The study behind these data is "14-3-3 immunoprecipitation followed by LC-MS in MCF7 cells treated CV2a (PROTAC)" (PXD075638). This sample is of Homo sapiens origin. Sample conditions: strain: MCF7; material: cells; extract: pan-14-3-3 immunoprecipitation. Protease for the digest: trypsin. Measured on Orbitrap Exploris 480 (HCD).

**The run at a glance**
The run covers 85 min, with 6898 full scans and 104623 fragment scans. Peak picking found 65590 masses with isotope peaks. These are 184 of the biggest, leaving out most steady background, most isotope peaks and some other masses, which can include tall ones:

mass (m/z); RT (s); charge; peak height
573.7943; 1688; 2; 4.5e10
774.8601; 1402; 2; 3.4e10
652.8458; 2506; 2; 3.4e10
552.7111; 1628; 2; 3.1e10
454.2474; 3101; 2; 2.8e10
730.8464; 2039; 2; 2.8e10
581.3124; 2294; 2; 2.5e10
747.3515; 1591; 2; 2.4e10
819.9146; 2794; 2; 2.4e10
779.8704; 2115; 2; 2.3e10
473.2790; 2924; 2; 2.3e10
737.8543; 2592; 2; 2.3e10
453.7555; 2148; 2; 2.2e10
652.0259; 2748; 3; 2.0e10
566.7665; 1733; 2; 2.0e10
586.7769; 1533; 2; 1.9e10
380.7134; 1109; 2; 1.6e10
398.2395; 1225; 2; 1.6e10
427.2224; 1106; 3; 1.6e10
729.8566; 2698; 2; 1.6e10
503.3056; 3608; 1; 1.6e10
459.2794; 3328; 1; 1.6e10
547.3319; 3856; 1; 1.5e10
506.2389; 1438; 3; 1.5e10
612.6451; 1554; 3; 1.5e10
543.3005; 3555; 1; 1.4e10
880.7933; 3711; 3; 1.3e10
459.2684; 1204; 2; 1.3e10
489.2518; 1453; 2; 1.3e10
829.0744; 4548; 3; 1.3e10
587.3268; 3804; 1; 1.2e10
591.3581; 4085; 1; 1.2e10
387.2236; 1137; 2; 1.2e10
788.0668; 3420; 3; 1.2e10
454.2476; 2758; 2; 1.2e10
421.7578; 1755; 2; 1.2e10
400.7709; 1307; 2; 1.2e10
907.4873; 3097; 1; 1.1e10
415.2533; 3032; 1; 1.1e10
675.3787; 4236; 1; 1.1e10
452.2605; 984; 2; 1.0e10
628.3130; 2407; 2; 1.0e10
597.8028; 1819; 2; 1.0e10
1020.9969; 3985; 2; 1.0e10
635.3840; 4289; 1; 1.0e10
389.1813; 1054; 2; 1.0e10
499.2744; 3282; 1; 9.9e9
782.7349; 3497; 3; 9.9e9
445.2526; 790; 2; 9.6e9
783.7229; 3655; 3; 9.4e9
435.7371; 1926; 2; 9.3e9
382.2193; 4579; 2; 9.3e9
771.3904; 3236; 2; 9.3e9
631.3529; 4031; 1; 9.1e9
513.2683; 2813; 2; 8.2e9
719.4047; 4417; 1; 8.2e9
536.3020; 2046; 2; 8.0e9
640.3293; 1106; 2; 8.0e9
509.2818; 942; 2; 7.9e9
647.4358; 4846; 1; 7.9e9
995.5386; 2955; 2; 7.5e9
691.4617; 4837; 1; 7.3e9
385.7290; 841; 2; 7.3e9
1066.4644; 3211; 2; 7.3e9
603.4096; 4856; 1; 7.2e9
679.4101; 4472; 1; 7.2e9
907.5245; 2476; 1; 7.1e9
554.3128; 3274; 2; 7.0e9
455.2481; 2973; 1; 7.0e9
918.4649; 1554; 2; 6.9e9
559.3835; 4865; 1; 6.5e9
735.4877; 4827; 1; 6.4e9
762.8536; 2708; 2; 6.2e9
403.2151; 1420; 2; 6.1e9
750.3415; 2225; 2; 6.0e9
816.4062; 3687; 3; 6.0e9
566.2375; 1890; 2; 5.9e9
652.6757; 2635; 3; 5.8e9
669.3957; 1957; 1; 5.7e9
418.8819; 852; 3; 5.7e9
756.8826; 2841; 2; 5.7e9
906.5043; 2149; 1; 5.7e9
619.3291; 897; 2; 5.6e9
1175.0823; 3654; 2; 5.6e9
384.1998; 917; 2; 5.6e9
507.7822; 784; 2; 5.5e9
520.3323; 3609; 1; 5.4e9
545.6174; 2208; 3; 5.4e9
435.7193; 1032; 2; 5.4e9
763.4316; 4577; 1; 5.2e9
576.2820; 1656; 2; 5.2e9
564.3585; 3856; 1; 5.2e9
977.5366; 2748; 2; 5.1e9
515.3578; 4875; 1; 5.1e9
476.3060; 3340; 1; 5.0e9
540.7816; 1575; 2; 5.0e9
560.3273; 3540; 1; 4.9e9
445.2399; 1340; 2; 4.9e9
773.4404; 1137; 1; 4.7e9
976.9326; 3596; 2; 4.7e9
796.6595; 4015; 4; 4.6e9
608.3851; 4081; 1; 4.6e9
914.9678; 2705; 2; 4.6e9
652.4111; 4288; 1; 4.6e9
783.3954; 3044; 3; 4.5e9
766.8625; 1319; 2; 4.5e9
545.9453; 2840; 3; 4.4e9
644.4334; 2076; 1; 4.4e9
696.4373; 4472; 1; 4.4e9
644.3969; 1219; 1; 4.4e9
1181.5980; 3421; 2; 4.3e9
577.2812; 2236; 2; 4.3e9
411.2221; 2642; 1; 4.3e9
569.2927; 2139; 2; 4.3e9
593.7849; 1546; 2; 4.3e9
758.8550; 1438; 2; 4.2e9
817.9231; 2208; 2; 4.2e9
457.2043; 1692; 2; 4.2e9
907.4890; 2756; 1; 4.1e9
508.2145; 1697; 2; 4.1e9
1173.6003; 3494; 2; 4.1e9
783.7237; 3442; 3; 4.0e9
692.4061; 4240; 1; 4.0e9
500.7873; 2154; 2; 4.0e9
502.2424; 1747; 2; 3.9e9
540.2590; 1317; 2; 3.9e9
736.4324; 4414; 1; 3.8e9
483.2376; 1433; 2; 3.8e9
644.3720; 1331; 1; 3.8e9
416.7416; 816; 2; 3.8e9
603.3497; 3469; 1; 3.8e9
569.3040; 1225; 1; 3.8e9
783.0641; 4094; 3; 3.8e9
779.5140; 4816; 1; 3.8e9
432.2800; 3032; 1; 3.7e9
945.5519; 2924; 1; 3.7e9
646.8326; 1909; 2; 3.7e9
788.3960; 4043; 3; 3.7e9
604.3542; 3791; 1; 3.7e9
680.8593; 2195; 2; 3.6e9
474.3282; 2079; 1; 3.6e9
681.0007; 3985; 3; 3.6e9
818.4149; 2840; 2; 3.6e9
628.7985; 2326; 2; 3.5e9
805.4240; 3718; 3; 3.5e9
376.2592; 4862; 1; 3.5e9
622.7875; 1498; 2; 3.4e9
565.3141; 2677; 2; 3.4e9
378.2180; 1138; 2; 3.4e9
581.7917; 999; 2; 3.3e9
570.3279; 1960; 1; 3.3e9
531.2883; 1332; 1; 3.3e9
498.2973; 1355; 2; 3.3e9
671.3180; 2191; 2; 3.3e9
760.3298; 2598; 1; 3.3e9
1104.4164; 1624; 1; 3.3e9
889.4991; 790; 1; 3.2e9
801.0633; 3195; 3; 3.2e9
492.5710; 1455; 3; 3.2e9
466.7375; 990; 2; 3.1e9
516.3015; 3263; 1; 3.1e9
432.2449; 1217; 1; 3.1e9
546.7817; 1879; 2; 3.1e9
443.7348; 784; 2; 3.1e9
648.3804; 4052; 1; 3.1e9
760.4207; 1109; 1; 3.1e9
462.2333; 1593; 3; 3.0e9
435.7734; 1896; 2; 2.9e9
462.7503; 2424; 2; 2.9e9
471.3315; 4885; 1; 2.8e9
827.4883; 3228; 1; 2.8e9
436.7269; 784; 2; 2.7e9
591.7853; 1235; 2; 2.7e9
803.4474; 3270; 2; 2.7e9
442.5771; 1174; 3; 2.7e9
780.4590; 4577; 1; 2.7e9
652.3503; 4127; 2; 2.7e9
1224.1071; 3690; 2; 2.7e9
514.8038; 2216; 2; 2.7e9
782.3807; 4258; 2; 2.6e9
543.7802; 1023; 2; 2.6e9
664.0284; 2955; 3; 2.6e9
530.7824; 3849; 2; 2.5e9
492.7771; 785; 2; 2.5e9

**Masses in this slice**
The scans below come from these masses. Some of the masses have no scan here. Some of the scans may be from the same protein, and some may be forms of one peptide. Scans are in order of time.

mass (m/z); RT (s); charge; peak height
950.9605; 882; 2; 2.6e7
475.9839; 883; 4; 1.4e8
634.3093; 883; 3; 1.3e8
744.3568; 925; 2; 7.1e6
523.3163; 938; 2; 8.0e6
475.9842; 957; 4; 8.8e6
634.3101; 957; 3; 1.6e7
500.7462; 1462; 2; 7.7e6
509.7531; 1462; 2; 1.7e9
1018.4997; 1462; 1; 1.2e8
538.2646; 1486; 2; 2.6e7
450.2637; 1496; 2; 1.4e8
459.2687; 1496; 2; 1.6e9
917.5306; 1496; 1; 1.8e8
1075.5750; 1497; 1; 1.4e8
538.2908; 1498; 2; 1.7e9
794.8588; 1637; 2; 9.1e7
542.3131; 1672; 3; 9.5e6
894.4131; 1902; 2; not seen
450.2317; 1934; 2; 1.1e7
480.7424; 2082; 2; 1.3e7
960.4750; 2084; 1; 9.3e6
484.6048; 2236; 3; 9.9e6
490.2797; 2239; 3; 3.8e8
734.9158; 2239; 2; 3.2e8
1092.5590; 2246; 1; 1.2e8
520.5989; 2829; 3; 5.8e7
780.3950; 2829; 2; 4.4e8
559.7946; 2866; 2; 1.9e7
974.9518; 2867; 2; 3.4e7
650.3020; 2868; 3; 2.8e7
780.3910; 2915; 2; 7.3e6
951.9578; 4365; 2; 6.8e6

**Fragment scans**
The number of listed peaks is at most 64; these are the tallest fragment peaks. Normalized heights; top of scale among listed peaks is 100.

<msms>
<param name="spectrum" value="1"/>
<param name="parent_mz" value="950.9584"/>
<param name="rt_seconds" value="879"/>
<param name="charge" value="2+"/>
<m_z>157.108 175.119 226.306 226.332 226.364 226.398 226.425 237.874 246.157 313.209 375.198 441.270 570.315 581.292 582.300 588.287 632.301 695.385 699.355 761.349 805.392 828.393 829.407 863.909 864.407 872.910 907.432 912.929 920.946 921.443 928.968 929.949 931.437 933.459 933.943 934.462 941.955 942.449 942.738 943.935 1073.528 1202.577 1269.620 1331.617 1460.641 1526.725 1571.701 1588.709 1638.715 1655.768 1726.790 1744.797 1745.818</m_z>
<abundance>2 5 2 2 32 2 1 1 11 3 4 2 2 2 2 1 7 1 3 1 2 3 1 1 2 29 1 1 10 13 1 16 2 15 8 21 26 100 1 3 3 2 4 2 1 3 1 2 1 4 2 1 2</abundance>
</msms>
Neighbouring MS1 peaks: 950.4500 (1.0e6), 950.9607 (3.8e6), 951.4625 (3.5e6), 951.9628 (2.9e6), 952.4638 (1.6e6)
Plausible peptides: {"RRQEEEAGALEAGEEAR": "99%"}
From: Myosin-14 (MYH14, Q7Z406)
Annotation: 942.45 parent-NH3(2+), 872.91 y16(2+), 941.96 parent-H2O(2+), 246.16 y2, 632.30 y6, 175.12 y1, 1269.62 b11, 1655.77 b15, 375.20 y3, 828.39 b6, 1073.53 y11, 699.36 b5, 1526.73 b14, 313.21 b2, 1331.62 y13, 1202.58 y12, 570.32 b4, 864.41 y16-NH3(2+), 441.27 b3, 1588.71 y15, 1726.79 b16, 157.11 y1-H2O, 1571.70 y15-NH3, 863.91 b16(2+), 1638.72 b15-NH3, 1744.80 y16, 1460.64 y14, 761.35 y7

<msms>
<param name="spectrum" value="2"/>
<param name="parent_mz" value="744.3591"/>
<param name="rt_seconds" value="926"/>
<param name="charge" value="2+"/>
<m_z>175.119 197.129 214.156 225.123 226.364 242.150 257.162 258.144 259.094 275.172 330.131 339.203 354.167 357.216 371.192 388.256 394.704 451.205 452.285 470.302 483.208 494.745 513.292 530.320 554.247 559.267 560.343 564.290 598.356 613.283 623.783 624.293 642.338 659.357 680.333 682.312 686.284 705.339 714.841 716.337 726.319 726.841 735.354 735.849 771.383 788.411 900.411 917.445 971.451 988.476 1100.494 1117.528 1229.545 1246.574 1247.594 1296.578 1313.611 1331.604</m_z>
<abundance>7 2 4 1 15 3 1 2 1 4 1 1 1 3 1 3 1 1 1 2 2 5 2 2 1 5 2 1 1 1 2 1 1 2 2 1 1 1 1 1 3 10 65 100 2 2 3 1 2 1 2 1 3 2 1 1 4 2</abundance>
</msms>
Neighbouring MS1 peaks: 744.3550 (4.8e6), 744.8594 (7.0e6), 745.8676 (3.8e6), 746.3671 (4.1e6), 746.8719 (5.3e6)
Plausible peptides: {"EQLEEEAAARE[Carbamidomethyl]R": "40%", "none of these": "60%"}
From: Myosin-14 (MYH14, Q7Z406), if the peptide is right
Annotation: 735.85 parent-NH3(2+), 735.35 parent-H2O(2+), 175.12 y1, 494.75 y8(2+), 559.27 y9(2+), 1313.61 b11, 214.16 int QL-CO, 242.15 int QL, 900.41 b8, 971.45 b9, 1100.49 y9-NH3, 659.36 y5, 483.21 b4-NH3, 354.17 b3-NH3, 371.19 b3, 988.48 y8, 642.34 y5-NH3, 1296.58 b11-NH3, 259.09 int EE, 330.13 int EEA, 1117.53 y9

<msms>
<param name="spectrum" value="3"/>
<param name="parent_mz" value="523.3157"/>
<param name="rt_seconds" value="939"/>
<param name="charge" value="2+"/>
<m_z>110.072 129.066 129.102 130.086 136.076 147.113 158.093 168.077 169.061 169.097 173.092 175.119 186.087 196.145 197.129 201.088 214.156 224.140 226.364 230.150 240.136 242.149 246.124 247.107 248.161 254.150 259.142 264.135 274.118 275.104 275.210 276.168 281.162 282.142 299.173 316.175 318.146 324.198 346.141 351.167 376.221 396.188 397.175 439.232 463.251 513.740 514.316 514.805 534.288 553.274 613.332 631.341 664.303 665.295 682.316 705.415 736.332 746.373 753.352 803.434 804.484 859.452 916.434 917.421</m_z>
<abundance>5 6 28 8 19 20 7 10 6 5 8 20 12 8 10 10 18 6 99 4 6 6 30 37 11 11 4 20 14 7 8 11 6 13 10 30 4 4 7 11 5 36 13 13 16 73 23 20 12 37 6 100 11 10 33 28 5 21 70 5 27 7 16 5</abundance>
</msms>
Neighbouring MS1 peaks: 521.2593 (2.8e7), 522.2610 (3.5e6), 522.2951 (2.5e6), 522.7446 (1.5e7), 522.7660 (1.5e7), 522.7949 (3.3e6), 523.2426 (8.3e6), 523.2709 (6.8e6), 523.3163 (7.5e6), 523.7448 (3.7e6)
Plausible peptides: {"QLVSTLEKK": "90%"}
From: Myosin-14 (MYH14, Q7Z406)
Annotation: 705.42 y6, 129.10 y1-H2O, 804.48 y7, 514.32 parent-H2O(2+), 514.81 parent-NH3(2+), 147.11 y1, 214.16 a2, 275.21 y2, 130.09 y1-NH3, 224.14 b2-H2O, 242.15 b2
Apparently also in the isolation window: QGLDPASQTK, 2+, precursor 522.77. Ions: 186.09 b2, 248.16 y2, 299.17 b3, 376.22 y3, 463.25 y4, 534.29 y5, 631.34 y6, 746.37 y7, 859.45 y8

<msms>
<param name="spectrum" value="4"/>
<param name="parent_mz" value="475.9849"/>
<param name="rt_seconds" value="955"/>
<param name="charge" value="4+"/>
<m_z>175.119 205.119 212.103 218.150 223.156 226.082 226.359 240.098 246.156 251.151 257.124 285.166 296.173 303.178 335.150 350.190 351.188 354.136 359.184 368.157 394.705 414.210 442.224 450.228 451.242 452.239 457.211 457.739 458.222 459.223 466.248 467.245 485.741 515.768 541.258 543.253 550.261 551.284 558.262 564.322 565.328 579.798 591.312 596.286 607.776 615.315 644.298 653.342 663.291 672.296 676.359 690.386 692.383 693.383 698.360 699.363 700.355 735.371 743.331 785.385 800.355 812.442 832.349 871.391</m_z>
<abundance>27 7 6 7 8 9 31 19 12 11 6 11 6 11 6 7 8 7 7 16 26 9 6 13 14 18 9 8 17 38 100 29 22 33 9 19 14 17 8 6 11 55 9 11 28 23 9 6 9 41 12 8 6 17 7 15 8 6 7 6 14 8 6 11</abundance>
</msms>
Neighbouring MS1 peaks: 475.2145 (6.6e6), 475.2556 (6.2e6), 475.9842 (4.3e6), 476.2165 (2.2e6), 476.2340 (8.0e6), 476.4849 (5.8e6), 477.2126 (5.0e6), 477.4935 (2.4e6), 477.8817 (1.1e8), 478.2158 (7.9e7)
Plausible peptides: {"RQEEEAGALEAGEEARR": "99%"}
From: Myosin-14 (MYH14, Q7Z406)
Annotation: 579.80 y11(2+), 672.30 b5, 459.22 y8(2+), 515.77 y9(2+), 175.12 y1, 394.71 y7(2+), 615.32 y12(2+), 543.25 b4, 551.28 y10(2+), 800.36 b7, 285.17 b2, 871.39 b8, 414.21 b3, 644.30 a5, 359.18 y6(2+), 743.33 b6

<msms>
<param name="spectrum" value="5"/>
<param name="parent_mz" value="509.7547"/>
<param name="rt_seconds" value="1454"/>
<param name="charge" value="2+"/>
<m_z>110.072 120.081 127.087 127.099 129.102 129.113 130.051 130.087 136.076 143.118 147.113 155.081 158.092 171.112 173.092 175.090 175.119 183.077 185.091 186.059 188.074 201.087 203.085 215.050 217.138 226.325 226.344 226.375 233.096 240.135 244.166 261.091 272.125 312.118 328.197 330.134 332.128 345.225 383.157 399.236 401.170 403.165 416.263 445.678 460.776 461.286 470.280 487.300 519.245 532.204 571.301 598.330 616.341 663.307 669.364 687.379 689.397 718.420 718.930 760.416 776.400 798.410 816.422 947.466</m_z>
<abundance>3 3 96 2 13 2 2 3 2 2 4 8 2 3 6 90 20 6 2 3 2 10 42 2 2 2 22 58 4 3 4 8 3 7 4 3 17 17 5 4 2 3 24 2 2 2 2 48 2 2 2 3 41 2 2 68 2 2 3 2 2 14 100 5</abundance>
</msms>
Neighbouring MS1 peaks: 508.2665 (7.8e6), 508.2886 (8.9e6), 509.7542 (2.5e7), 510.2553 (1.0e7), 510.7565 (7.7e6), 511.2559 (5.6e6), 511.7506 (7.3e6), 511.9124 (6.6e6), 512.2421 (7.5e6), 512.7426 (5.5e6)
Plausible peptides: {"AMEAEAAGLR": "99%"}
From: Myosin-14 (MYH14, Q7Z406)
Annotation: 816.42 y8, 175.09 a2, 687.38 y7, 487.30 y5, 203.09 b2, 616.34 y6, 416.26 y4, 175.12 y1, 345.23 y3, 332.13 b3, 798.41 y8-H2O, 201.09 int EA, 261.09 int ME, 173.09 int EA-CO, 183.08 int EA-H2O, 947.47 y9, 233.10 int ME-CO, 328.20 y3-NH3, 399.24 y4-NH3, 403.17 b4, 272.13 int AEA, 598.33 y6-H2O, 171.11 int GL, 158.09 y1-NH3, 143.12 int GL-CO, 129.11 imm. R, 401.17 int EAEA, 669.36 y7-H2O, 532.20 b5

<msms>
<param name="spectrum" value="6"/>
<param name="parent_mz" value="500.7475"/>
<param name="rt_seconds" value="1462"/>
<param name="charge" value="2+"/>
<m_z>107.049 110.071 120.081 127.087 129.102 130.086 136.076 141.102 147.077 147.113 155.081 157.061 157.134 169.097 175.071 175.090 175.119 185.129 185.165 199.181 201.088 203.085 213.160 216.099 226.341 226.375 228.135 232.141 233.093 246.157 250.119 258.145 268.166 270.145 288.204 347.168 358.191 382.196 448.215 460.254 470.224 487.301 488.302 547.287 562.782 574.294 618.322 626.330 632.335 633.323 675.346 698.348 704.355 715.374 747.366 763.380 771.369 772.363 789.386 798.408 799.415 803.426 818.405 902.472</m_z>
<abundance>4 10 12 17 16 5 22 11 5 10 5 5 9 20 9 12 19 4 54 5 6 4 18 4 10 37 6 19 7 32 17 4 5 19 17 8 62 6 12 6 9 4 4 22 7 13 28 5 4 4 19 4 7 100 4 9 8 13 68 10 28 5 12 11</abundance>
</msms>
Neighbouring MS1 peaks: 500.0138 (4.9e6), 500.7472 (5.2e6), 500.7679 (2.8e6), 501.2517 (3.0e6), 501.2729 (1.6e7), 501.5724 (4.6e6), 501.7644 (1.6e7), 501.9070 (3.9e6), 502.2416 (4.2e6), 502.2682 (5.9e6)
Plausible peptides: {"AMEAE[Dehydrated]AAGLR": "15%", "AME[Dehydrated]AEAAGLR": "15%", "none of these": "70%"}
From: Myosin-14 (MYH14, Q7Z406), if the peptide is right
Annotation (best match): 175.12 y1, 288.20 y2, 175.09 a2, 798.41 y8, 203.09 b2, 487.30 y5

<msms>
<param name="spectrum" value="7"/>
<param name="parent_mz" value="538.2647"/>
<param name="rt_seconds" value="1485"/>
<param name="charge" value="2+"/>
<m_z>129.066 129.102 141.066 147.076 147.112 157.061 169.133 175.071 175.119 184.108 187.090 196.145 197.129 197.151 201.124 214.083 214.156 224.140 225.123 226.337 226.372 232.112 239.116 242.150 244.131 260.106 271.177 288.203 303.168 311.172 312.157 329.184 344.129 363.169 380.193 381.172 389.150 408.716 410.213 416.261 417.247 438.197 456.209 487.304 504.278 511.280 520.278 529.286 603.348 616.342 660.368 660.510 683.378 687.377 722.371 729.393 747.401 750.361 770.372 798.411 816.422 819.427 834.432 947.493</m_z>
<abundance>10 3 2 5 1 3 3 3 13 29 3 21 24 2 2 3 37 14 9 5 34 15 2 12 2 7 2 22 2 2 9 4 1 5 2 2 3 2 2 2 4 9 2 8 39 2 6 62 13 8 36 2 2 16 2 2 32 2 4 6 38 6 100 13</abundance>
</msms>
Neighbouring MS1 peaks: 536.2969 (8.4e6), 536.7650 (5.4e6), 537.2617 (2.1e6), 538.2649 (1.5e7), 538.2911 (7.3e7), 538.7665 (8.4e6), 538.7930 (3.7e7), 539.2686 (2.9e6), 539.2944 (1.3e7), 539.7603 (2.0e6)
Compared with scan 5, this peptide measures about 57.02 Da heavier. The peaks in common include that scan's y1, y4, y5, y6, y7 and y8. Shifted by that mass: scan 5's b2 to 260.11, b3 to 389.15.
Plausible peptides: {"[Carbamidomethyl]-AMEAEAAGLR": "85%", "none of these": "15%"}
From: Myosin-14 (MYH14, Q7Z406)
Annotation: 816.42 y8, 288.20 y2, 687.38 y7, 232.11 a2, 175.12 y1, 242.15 int AGL, 129.07 b1, 616.34 y6, 487.30 y5, 260.11 b2, 798.41 y8-H2O, 389.15 b3, 416.26 y4, 271.18 y2-NH3, 408.72 y8(2+)

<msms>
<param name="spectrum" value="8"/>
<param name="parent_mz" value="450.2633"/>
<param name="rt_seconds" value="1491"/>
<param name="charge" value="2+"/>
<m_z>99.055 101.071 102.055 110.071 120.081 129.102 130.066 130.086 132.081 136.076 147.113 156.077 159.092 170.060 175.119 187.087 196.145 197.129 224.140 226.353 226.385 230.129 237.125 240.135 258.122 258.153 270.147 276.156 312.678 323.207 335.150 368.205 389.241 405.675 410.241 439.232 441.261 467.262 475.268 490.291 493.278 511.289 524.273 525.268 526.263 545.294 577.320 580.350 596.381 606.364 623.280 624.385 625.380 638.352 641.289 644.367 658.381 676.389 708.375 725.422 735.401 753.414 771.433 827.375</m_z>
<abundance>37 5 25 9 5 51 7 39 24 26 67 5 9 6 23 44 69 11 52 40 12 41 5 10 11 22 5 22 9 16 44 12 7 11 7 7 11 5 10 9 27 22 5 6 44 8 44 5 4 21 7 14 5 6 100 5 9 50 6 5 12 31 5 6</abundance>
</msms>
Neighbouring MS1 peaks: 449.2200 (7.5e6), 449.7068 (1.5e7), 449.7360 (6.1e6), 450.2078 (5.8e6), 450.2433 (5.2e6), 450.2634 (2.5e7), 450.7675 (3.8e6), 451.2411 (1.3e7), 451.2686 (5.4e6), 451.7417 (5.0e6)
Plausible peptides: no confident match

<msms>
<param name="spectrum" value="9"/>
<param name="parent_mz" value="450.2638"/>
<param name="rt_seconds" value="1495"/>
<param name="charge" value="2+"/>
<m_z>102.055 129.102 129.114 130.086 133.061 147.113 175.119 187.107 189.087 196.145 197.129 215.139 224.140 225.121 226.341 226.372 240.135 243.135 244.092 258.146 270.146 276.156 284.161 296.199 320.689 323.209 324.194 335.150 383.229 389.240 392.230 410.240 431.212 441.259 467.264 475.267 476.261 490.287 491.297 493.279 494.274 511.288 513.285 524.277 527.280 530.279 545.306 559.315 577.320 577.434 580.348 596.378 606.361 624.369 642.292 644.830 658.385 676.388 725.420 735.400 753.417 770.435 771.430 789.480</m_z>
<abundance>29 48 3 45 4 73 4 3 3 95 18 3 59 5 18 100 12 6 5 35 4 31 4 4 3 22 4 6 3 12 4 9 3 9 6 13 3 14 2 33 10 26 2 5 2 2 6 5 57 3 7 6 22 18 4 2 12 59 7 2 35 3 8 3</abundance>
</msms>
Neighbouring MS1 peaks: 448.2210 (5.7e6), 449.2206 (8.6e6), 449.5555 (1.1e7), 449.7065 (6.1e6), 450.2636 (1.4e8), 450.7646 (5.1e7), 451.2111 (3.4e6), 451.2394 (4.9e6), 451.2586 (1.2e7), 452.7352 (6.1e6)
Plausible peptides: no reliable match

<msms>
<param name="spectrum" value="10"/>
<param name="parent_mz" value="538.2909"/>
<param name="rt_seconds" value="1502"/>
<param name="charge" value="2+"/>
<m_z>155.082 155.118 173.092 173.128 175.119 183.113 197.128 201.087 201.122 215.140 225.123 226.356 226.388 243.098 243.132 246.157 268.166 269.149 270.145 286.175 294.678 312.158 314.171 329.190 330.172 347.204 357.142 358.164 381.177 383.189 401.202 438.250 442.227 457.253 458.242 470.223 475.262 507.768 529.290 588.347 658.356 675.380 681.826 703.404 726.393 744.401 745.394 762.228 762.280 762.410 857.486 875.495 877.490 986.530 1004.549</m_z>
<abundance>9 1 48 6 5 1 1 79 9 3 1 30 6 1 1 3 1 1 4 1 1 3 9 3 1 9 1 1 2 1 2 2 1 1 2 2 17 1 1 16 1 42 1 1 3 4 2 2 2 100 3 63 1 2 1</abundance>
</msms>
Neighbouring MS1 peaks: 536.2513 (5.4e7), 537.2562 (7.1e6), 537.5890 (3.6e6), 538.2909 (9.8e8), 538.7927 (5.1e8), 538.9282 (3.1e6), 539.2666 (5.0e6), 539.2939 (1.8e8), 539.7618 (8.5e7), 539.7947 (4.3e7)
Plausible peptides: {"AELSSLQTAR": "99%"}
From: Myosin-14 (MYH14, Q7Z406)
Annotation: 762.41 y7, 201.09 b2, 875.50 y8, 173.09 a2, 675.38 y6, 475.26 y4, 588.35 y5, 347.20 y3, 201.12 int LS, 314.17 b3, 173.13 int LS-CO, 175.12 y1, 744.40 y7-H2O, 857.49 y8-H2O, 215.14 int EL-CO, 329.19 y3-H2O, 246.16 y2, 401.20 b4, 986.53 y9-H2O, 438.25 y8(2+), 470.22 b5-H2O, 183.11 int LS-H2O, 383.19 b4-H2O, 225.12 int EL-H2O, 658.36 y6-NH3, 529.29 parent-H2O(2+), 286.18 a3, 294.68 y5(2+), 243.13 int EL, 457.25 y4-H2O

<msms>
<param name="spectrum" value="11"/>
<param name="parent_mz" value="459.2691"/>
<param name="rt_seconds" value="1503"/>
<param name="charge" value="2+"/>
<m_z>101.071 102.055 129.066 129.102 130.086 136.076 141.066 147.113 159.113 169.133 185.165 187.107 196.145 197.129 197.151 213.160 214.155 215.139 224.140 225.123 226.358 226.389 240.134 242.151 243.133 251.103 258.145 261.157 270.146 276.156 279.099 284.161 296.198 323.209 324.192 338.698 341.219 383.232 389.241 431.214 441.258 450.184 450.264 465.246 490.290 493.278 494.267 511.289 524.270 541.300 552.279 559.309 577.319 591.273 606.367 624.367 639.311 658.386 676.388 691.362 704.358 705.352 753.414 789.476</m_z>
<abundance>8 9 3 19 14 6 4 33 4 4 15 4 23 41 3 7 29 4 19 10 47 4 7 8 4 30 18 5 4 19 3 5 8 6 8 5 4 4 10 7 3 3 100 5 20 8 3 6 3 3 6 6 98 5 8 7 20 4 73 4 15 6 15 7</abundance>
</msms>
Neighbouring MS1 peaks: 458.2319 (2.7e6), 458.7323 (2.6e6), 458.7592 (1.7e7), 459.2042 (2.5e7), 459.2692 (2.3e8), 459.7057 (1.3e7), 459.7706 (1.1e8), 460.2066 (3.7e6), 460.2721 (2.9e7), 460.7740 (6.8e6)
Relative to scan 3, the neutral mass is about 128.09 Da lighter. Shared peaks include scan 3's b2 and y1. Moved by the same mass: that scan's y6 to 577.32 (y5 here), y7 to 676.39 (y6 here).
Plausible peptides: {"QLVSTLEK": "99%"}
From: Myosin-14 (MYH14, Q7Z406)
Annotation: 450.26 parent-H2O(2+), 577.32 y5, 676.39 y6, 197.13 int TL-H2O, 147.11 y1, 214.16 a2, 490.29 y4, 276.16 y2, 129.10 y1-H2O, 224.14 b2-H2O, 258.15 y2-H2O, 185.17 int LV-CO, 753.41 b7-H2O, 130.09 y1-NH3, 389.24 y3, 225.12 b2-NH3, 102.06 imm. E, 101.07 a1, 242.15 b2, 324.19 b3-NH3, 789.48 y7, 213.16 int LV, 624.37 b6-H2O, 431.21 int STLE, 511.29 b5-H2O, 323.21 b3-H2O, 559.31 y5-H2O, 338.70 y6(2+), 187.11 int VS, 341.22 b3, 215.14 int TL, 243.13 int LE, 159.11 int VS-CO

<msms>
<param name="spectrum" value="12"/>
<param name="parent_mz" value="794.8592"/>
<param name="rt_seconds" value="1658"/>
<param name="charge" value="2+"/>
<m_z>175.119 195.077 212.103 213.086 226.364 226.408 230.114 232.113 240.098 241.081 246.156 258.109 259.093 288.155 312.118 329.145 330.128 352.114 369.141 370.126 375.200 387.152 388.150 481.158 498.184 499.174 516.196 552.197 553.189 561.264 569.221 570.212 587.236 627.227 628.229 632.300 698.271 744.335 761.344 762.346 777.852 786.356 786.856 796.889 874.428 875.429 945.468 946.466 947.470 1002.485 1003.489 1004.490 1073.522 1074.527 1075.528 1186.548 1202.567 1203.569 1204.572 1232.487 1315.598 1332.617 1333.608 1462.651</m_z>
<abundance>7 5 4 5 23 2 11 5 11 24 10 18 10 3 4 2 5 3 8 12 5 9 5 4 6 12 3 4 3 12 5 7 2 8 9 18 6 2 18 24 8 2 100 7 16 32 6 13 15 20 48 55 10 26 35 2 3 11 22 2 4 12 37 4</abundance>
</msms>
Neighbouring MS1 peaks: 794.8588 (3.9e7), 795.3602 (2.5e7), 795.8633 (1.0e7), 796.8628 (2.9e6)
Compared with scan 1, this peptide measures about 312.20 Da lighter. Shared peaks include that scan's y1, y2, y3, y6, y7, y11 and y12. Moved by the same mass: that scan's b4 to 258.11 (b2 here), b5 to 387.15 (b3 here), b6 to 516.20 (b4 here).
Plausible peptides: {"QEEEAGALEAGEEAR": "99%"}
From: Myosin-14 (MYH14, Q7Z406)
Annotation: 241.08 b2-NH3, 1002.49 y10, 632.30 y6, 258.11 b2, 761.34 y7, 874.43 y8, 370.13 b3-NH3, 561.26 y5, 230.11 a2, 240.10 b2-H2O, 246.16 y2, 1073.52 y11, 387.15 b3, 627.23 b6-NH3, 369.14 b3-H2O, 175.12 y1, 498.18 b4-H2O, 945.47 y9, 375.20 y3, 569.22 b5-H2O, 330.13 int EEA, 312.12 int EEA-H2O, 516.20 b4, 1202.57 y12, 587.24 b5, 329.15 int EAGA

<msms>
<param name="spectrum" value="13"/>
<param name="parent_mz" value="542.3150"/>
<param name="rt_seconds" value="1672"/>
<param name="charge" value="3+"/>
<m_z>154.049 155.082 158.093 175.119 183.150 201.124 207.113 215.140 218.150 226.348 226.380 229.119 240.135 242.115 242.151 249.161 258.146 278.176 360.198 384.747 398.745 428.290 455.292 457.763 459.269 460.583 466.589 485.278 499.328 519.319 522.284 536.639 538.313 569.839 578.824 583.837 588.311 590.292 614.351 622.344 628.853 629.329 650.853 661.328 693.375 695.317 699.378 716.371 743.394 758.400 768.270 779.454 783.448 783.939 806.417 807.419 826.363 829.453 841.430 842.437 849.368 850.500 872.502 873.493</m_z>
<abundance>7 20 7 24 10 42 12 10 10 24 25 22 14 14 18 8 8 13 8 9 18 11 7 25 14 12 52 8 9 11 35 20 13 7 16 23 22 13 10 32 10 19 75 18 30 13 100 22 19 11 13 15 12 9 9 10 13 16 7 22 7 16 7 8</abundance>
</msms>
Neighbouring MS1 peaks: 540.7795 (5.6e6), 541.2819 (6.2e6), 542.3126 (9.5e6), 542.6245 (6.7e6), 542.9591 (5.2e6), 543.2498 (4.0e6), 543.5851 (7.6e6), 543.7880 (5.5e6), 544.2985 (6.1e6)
Plausible peptides: {"RRLELQLQEVQGR": "99%"}
From: Myosin-14 (MYH14, Q7Z406)
Annotation: 175.12 y1, 583.84 b9(2+), 716.37 y6, 588.31 y5, 536.64 parent-NH3(3+), 398.75 b6(2+), 829.45 y7, 779.45 b6-NH3, 459.27 y4, 538.31 b4-NH3, 278.18 b4(2+), 519.32 b8(2+), 360.20 y3, 455.29 b7(2+), 158.09 y1-NH3

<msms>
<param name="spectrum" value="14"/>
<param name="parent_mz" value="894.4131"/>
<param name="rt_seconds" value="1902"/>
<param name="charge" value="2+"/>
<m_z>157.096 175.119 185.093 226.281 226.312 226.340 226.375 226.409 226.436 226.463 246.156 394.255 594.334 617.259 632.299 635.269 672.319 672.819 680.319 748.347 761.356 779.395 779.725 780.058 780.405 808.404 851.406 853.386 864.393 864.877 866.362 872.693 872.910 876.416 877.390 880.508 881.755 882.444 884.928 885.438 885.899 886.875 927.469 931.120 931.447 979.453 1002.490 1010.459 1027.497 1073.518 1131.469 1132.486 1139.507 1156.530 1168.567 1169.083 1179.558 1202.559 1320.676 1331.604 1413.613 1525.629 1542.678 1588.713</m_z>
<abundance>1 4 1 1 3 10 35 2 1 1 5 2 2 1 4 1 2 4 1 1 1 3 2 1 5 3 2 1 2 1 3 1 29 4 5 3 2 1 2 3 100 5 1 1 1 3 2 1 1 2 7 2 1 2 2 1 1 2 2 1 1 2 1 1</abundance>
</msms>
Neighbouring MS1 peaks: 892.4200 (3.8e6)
Against scan 1, the neutral mass is about 113.09 Da lighter. Shared peaks include scan 1's y1, y2, y6, y7, y11, y12, y13 and y15. Shifted by that mass: scan 1's b11 to 1156.53 (b10 here), b14 to 1413.61 (b13 here), b15 to 1542.68 (b14 here).
Plausible peptides: {"[Carbamyl]-RQEEEAGALEAGEEAR": "70%", "none of these": "30%"}
From: Myosin-14 (MYH14, Q7Z406), if the peptide is right
Annotation: 885.90 parent-NH3(2+), 246.16 y2, 175.12 y1, 632.30 y6, 1156.53 b10, 1525.63 b14-NH3, 1073.52 y11, 1202.56 y12, 1002.49 y10, 1542.68 b14, 1331.60 y13, 1010.46 b9-NH3, 1139.51 b10-NH3, 1027.50 b9, 1588.71 y15, 1413.61 b13, 927.47 y9-H2O, 761.36 y7

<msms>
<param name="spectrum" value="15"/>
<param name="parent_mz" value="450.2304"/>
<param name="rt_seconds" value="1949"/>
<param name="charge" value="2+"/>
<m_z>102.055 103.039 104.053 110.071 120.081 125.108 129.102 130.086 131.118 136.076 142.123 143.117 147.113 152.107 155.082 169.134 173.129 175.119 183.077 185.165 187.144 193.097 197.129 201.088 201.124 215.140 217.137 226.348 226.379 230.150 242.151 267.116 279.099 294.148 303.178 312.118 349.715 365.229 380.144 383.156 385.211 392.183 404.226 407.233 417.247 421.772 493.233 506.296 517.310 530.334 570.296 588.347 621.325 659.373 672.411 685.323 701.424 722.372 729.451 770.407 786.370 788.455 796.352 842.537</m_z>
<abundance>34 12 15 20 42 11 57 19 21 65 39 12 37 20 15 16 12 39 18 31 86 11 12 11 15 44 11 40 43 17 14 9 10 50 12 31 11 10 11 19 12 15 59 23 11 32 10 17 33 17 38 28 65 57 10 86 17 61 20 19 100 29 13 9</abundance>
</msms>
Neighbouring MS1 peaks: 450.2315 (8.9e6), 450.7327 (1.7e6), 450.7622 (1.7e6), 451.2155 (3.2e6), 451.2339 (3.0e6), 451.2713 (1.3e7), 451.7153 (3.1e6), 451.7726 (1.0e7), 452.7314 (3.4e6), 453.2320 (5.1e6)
Plausible peptides: {"EAE[Dehydrated]ALTQR": "85%", "none of these": "15%"}
From: Myosin-14 (MYH14, Q7Z406)
Annotation: 404.23 y3, 175.12 y1, 102.06 a1, 517.31 y4, 312.12 b3, 588.35 y5, 383.16 b4, 183.08 b2-H2O, 303.18 y2, 201.09 b2

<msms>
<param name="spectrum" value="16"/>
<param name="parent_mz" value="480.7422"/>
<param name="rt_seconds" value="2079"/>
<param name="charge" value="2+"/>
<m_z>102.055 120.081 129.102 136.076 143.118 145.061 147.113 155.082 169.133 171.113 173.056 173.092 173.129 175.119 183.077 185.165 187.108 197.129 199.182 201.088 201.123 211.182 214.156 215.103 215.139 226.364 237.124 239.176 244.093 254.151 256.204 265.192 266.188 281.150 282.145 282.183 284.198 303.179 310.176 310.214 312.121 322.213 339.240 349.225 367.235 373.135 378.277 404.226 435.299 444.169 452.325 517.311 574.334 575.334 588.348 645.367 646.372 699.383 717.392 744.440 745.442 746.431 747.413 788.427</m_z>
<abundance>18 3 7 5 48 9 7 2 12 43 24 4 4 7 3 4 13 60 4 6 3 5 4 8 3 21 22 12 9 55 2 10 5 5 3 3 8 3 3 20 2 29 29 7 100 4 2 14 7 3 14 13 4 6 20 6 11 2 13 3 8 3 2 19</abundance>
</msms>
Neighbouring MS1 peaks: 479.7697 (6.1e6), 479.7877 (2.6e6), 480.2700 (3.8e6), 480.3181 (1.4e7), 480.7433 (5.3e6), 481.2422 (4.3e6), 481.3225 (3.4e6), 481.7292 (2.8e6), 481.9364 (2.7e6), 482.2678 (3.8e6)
Relative to scan 15, this peptide measures about 61.02 Da heavier. Recurring here: scan 15's y1, y2, y3, y4 and y5. Moved by the same mass: that scan's b3 to 373.14, b4 to 444.17.
Plausible peptides: {"[Carbamyl]-EAEALTQR": "90%"}
From: Myosin-14 (MYH14, Q7Z406)
Annotation: 173.06 b1, 588.35 y5, 788.43 y7, 102.06 imm. E, 404.23 y3, 517.31 y4, 717.39 y6, 244.09 b2, 145.06 a1, 175.12 y1, 373.14 b3, 303.18 y2, 444.17 b4, 699.38 y6-H2O

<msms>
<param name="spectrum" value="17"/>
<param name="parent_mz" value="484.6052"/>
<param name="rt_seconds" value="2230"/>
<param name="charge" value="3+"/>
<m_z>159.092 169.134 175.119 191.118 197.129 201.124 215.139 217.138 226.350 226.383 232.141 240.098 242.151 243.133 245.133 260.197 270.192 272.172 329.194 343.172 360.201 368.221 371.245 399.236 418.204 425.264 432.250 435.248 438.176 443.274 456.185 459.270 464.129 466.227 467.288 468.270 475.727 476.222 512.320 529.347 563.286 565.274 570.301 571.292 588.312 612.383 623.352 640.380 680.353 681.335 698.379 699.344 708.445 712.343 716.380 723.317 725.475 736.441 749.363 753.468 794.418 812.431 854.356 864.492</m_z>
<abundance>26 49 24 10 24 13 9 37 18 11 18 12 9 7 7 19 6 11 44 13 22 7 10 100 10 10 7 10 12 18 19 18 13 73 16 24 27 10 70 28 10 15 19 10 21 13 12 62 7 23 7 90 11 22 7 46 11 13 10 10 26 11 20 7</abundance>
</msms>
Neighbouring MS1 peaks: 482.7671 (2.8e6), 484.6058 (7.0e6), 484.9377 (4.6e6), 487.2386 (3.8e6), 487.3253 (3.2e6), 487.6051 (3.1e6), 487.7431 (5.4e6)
Against scan 13, the neutral mass is about 173.13 Da lighter. The peaks in common include that scan's y1, y3, y4 and y5.
Plausible peptides: {"RLELQLQ[Ammonia-loss]EVQGR": "75%", "none of these": "25%"}
From: Myosin-14 (MYH14, Q7Z406), if the peptide is right
Annotation: 399.24 b3, 699.34 y6, 512.32 b4, 640.38 b5, 794.42 y7-H2O, 175.12 y1, 681.34 y6-H2O, 360.20 y3, 588.31 y5, 570.30 y5-H2O, 232.14 y2, 459.27 y4, 612.38 a5, 343.17 y3-NH3, 736.44 b6-NH3, 623.35 b5-NH3, 812.43 y7, 191.12 b3-H2O(2+), 753.47 b6, 571.29 y5-NH3, 371.25 a3, 215.14 int LE-CO, 242.15 int LQ, 243.13 int LE, 864.49 b7, 270.19 b2

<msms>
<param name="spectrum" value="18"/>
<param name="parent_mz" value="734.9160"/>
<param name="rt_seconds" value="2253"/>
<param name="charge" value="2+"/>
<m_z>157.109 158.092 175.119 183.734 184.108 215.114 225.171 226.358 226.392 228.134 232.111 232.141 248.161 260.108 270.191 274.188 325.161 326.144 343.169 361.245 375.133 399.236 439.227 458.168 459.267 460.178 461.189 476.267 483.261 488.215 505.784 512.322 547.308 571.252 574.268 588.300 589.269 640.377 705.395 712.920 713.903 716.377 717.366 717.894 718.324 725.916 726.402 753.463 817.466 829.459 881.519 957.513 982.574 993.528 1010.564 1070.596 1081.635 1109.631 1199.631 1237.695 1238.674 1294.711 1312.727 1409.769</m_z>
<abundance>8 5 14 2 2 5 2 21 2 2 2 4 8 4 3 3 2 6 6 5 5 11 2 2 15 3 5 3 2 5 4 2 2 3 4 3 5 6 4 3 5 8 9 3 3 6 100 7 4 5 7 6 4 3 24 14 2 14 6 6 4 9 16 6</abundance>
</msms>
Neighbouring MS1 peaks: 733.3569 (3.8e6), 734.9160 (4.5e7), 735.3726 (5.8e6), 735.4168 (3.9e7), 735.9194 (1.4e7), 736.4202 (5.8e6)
Against scan 13, this peptide measures about 156.11 Da lighter. Shared peaks include scan 13's y1, y4, y6 and y7. Shifted by that mass, divided by the ion's charge: that scan's b9(2+) to 505.78 (b8(2+) here).
Plausible peptides: {"RLELQLQEVQGR": "99%"}
From: Myosin-14 (MYH14, Q7Z406)
Annotation: 726.40 parent-NH3(2+), 1010.56 b8, 1312.73 y11, 459.27 y4, 175.12 y1, 1070.60 y9, 1109.63 b9, 399.24 b3, 1294.71 b11, 716.38 y6, 157.11 y1-H2O, 881.52 b7, 753.46 b6, 957.51 y8, 1237.70 b10, 725.92 parent-H2O(2+), 1199.63 y10, 343.17 y3-NH3, 640.38 b5, 158.09 y1-NH3, 215.11 y2-NH3, 829.46 y7, 505.78 b8(2+), 232.14 y2, 982.57 a8, 993.53 b8-NH3, 270.19 b2, 1081.64 a9, 512.32 b4, 228.13 int VQ

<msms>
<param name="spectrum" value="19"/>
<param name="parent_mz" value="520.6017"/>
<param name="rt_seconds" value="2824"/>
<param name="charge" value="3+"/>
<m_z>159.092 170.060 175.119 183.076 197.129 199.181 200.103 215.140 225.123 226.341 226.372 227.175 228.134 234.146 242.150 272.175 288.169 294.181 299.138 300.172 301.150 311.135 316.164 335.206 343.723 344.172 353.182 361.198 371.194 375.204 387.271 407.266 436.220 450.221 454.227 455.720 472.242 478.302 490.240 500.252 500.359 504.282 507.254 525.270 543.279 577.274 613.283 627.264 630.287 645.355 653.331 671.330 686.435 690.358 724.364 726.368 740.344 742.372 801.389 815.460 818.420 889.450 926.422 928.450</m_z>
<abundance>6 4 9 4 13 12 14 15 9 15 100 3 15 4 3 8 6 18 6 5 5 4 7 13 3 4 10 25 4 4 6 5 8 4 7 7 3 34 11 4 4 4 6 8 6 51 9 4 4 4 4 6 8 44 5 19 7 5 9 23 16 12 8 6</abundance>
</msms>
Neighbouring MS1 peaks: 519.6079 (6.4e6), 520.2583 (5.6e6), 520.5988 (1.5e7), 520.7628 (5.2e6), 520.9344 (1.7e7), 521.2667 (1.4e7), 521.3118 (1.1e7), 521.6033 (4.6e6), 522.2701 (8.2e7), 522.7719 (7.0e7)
Plausible peptides: {"ELQTAQAQLSEWR": "90%"}
From: Myosin-14 (MYH14, Q7Z406)
Annotation: 577.27 y4, 690.36 y5, 361.20 y2, 818.42 y6, 215.14 a2, 889.45 y7, 490.24 y3, 353.18 b3-H2O, 175.12 y1, 225.12 b2-H2O, 801.39 y6-NH3, 436.22 y7-H2O(2+), 525.27 b5-H2O, 454.23 b4-H2O, 159.09 imm. W, 671.33 b6, 543.28 b5, 724.36 b7-H2O, 301.15 int QTA, 742.37 b7, 500.25 y8-H2O(2+), 344.17 y2-NH3, 371.19 b3, 653.33 b6-H2O, 472.24 b4

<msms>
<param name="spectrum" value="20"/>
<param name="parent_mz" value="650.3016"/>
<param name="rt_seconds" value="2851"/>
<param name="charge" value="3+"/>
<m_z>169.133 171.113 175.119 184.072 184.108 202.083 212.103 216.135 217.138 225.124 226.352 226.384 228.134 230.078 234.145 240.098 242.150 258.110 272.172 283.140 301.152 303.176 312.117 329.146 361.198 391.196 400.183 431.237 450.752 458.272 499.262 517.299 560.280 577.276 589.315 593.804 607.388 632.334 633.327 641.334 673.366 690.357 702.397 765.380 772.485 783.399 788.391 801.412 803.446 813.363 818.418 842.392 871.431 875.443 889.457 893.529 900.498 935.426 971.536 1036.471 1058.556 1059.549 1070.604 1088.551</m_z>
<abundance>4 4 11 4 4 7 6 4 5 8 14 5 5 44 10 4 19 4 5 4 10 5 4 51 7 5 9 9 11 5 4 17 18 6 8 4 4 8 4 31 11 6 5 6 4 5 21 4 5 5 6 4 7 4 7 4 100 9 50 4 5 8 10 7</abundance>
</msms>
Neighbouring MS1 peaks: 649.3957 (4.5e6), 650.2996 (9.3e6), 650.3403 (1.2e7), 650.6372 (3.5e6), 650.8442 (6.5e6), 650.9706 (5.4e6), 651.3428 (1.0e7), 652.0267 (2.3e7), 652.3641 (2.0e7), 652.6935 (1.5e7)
Plausible peptides: {"LQQELDDATM[Oxidation]DLEQQR": "99%"}
From: Myosin-14 (MYH14, Q7Z406)
Annotation: 788.39 y6, 242.15 b2, 560.28 y4, 175.12 y1, 673.37 y5, 431.24 y3, 935.43 y7, 225.12 b2-NH3, 871.43 y7-CH4SO, 303.18 y2, 842.39 b7, 1036.47 y8
Apparently also in the isolation window: NDVAPTLMSVPR, 2+, precursor 650.34. Ions: 230.08 b2, 272.17 y2, 329.15 b3, 400.18 b4, 458.27 y4, 589.32 y5, 702.40 y6, 803.45 y7, 900.50 y8, 971.54 y9, 1070.60 y10

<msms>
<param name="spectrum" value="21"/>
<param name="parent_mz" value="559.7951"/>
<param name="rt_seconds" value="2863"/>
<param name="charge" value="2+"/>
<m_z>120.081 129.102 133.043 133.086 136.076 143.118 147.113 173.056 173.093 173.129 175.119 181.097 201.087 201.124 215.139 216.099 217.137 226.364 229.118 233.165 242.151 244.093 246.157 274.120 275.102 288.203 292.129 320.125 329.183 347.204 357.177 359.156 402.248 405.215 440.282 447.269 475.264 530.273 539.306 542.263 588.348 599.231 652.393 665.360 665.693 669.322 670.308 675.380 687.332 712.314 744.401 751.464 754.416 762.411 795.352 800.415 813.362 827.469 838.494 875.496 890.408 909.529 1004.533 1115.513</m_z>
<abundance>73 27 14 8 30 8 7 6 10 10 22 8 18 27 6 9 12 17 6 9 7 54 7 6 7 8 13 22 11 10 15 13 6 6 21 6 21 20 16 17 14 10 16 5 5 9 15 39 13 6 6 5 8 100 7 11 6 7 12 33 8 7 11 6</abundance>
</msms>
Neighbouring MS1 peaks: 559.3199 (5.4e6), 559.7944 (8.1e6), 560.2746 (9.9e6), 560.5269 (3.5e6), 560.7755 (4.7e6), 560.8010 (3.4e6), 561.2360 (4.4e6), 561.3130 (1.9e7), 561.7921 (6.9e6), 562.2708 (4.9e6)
Compared with scan 10, this peptide measures about 43.01 Da heavier. The peaks in common include that scan's y1, y2, y3, y4, y5, y6, y7 and y8. Moved by the same mass: that scan's b2 to 244.09, b3 to 357.18.
Plausible peptides: {"[Carbamyl]-AELSSLQTAR": "85%", "none of these": "15%"}
From: Myosin-14 (MYH14, Q7Z406)
Annotation: 762.41 y7, 244.09 b2, 675.38 y6, 875.50 y8, 175.12 y1, 475.26 y4, 357.18 b3, 588.35 y5, 329.18 a3, 1004.53 y9, 347.20 y3, 216.10 a2, 246.16 y2, 744.40 y7-H2O

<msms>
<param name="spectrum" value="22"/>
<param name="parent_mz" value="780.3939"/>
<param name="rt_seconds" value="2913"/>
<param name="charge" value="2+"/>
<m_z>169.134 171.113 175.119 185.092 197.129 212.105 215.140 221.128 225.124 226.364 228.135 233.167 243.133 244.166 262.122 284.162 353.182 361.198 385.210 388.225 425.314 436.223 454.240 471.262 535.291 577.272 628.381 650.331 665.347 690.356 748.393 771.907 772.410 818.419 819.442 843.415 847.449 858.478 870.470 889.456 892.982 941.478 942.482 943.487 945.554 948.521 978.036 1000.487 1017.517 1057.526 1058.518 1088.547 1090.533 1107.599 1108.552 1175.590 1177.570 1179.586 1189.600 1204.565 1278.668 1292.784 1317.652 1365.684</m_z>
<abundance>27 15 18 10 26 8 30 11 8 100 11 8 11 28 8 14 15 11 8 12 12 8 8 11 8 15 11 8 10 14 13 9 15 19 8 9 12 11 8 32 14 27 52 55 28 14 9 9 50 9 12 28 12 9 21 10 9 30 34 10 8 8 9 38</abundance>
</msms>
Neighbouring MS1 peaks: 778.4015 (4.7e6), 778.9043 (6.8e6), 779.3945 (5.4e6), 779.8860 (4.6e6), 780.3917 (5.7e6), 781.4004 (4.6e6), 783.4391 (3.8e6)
Same neutral mass as scan 19, at another charge. Recurring here: scan 19's y1, y2, y4, y5, y6 and y7.
Plausible peptides: {"ELQTAQAQLSEWR": "99%"}
From: Myosin-14 (MYH14, Q7Z406)
Annotation: 1017.52 y8, 1189.60 y10, 889.46 y7, 215.14 a2, 1088.55 y9, 818.42 y6, 175.12 y1, 353.18 b3-H2O, 577.27 y4, 690.36 y5, 243.13 b2, 361.20 y2, 1000.49 y8-NH3, 1317.65 y11, 225.12 b2-H2O, 436.22 y7-H2O(2+), 650.33 y11-H2O(2+)

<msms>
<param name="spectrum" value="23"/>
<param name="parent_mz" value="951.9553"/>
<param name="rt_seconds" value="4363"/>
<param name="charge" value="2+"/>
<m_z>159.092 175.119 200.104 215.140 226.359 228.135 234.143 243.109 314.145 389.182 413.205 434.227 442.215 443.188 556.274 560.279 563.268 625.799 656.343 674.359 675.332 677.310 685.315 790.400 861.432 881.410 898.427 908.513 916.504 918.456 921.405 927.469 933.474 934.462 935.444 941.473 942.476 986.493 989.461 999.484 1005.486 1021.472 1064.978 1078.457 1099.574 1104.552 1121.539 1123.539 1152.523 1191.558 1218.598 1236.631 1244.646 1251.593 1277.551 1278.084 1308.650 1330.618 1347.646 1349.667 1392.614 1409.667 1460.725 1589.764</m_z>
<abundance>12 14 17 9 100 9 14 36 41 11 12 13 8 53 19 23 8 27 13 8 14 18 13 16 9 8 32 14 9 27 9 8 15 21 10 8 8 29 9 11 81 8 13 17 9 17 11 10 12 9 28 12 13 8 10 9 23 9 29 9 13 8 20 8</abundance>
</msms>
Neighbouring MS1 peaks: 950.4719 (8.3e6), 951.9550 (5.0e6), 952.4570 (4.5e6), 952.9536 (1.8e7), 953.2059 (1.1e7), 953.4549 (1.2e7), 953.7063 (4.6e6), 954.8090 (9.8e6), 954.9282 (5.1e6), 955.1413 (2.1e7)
Plausible peptides: {"[Carbamyl]-AQAELENVSGALNEAESK": "90%"}
From: Myosin-14 (MYH14, Q7Z406)
Annotation: 1005.49 y10, 443.19 b4, 314.15 b3, 243.11 b2, 898.43 b8, 1347.65 y13, 1218.60 y12, 918.46 y9, 1460.73 y14, 556.27 b5, 677.31 y6, 1104.55 y11, 200.10 int QA, 790.40 y7, 234.14 y2, 685.32 b6, 434.23 y4, 861.43 y8, 1330.62 y13-NH3, 228.14 int LN, 1589.76 y15, 881.41 b8-NH3, 563.27 y5

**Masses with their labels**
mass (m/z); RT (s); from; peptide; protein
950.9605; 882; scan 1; RRQEEEAGALEAGEEAR; MYH14
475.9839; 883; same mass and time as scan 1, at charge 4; RRQEEEAGALEAGEEAR; MYH14
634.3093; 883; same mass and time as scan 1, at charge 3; RRQEEEAGALEAGEEAR; MYH14
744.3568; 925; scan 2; EQLEEEAAARE[Carbamidomethyl]R (only a guess); MYH14, if the peptide is right
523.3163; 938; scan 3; QLVSTLEKK; MYH14
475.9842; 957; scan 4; RQEEEAGALEAGEEARR; MYH14
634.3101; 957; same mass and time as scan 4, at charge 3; RQEEEAGALEAGEEARR; MYH14
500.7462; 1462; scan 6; AMEAE[Dehydrated]AAGLR (only a guess); MYH14, if the peptide is right
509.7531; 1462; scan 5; AMEAEAAGLR; MYH14
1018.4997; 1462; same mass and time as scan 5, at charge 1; AMEAEAAGLR; MYH14
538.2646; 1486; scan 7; [Carbamidomethyl]-AMEAEAAGLR; MYH14
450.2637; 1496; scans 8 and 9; unlabelled; -
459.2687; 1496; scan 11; QLVSTLEK; MYH14
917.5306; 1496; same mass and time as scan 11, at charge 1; QLVSTLEK; MYH14
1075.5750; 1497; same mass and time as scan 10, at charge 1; AELSSLQTAR; MYH14
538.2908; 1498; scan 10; AELSSLQTAR; MYH14
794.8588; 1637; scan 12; QEEEAGALEAGEEAR; MYH14
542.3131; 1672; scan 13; RRLELQLQEVQGR; MYH14
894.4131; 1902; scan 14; [Carbamyl]-RQEEEAGALEAGEEAR (uncertain); MYH14, if the peptide is right
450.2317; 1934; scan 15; EAE[Dehydrated]ALTQR; MYH14
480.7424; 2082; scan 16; [Carbamyl]-EAEALTQR; MYH14
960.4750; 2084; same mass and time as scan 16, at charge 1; [Carbamyl]-EAEALTQR; MYH14
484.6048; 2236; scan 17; RLELQLQ[Ammonia-loss]EVQGR (uncertain); MYH14, if the peptide is right
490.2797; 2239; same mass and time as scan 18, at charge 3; RLELQLQEVQGR; MYH14
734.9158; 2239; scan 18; RLELQLQEVQGR; MYH14
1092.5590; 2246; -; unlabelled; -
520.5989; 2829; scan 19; ELQTAQAQLSEWR; MYH14
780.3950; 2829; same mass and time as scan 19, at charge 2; ELQTAQAQLSEWR; MYH14
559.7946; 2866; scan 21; [Carbamyl]-AELSSLQTAR; MYH14
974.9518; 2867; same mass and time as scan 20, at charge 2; LQQELDDATM[Oxidation]DLEQQR; MYH14
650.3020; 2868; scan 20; LQQELDDATM[Oxidation]DLEQQR; MYH14
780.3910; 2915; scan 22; ELQTAQAQLSEWR; MYH14
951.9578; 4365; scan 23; [Carbamyl]-AQAELENVSGALNEAESK; MYH14

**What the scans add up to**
- Scans 1, 3, 4, 5, 7, 10, 11, 12, 13, 15, 16, 18, 19, 20, 21, 22 and 23: 13 peptides of Myosin-14 (MYH14, Q7Z406). These scans cover residues 1255-1264, 1272-1284, 1302-1319, 1357-1366, 1382-1412, 1417-1424 and 1442-1466 of its 1995 residues. Scans 2, 6, 14 and 17 may belong here too.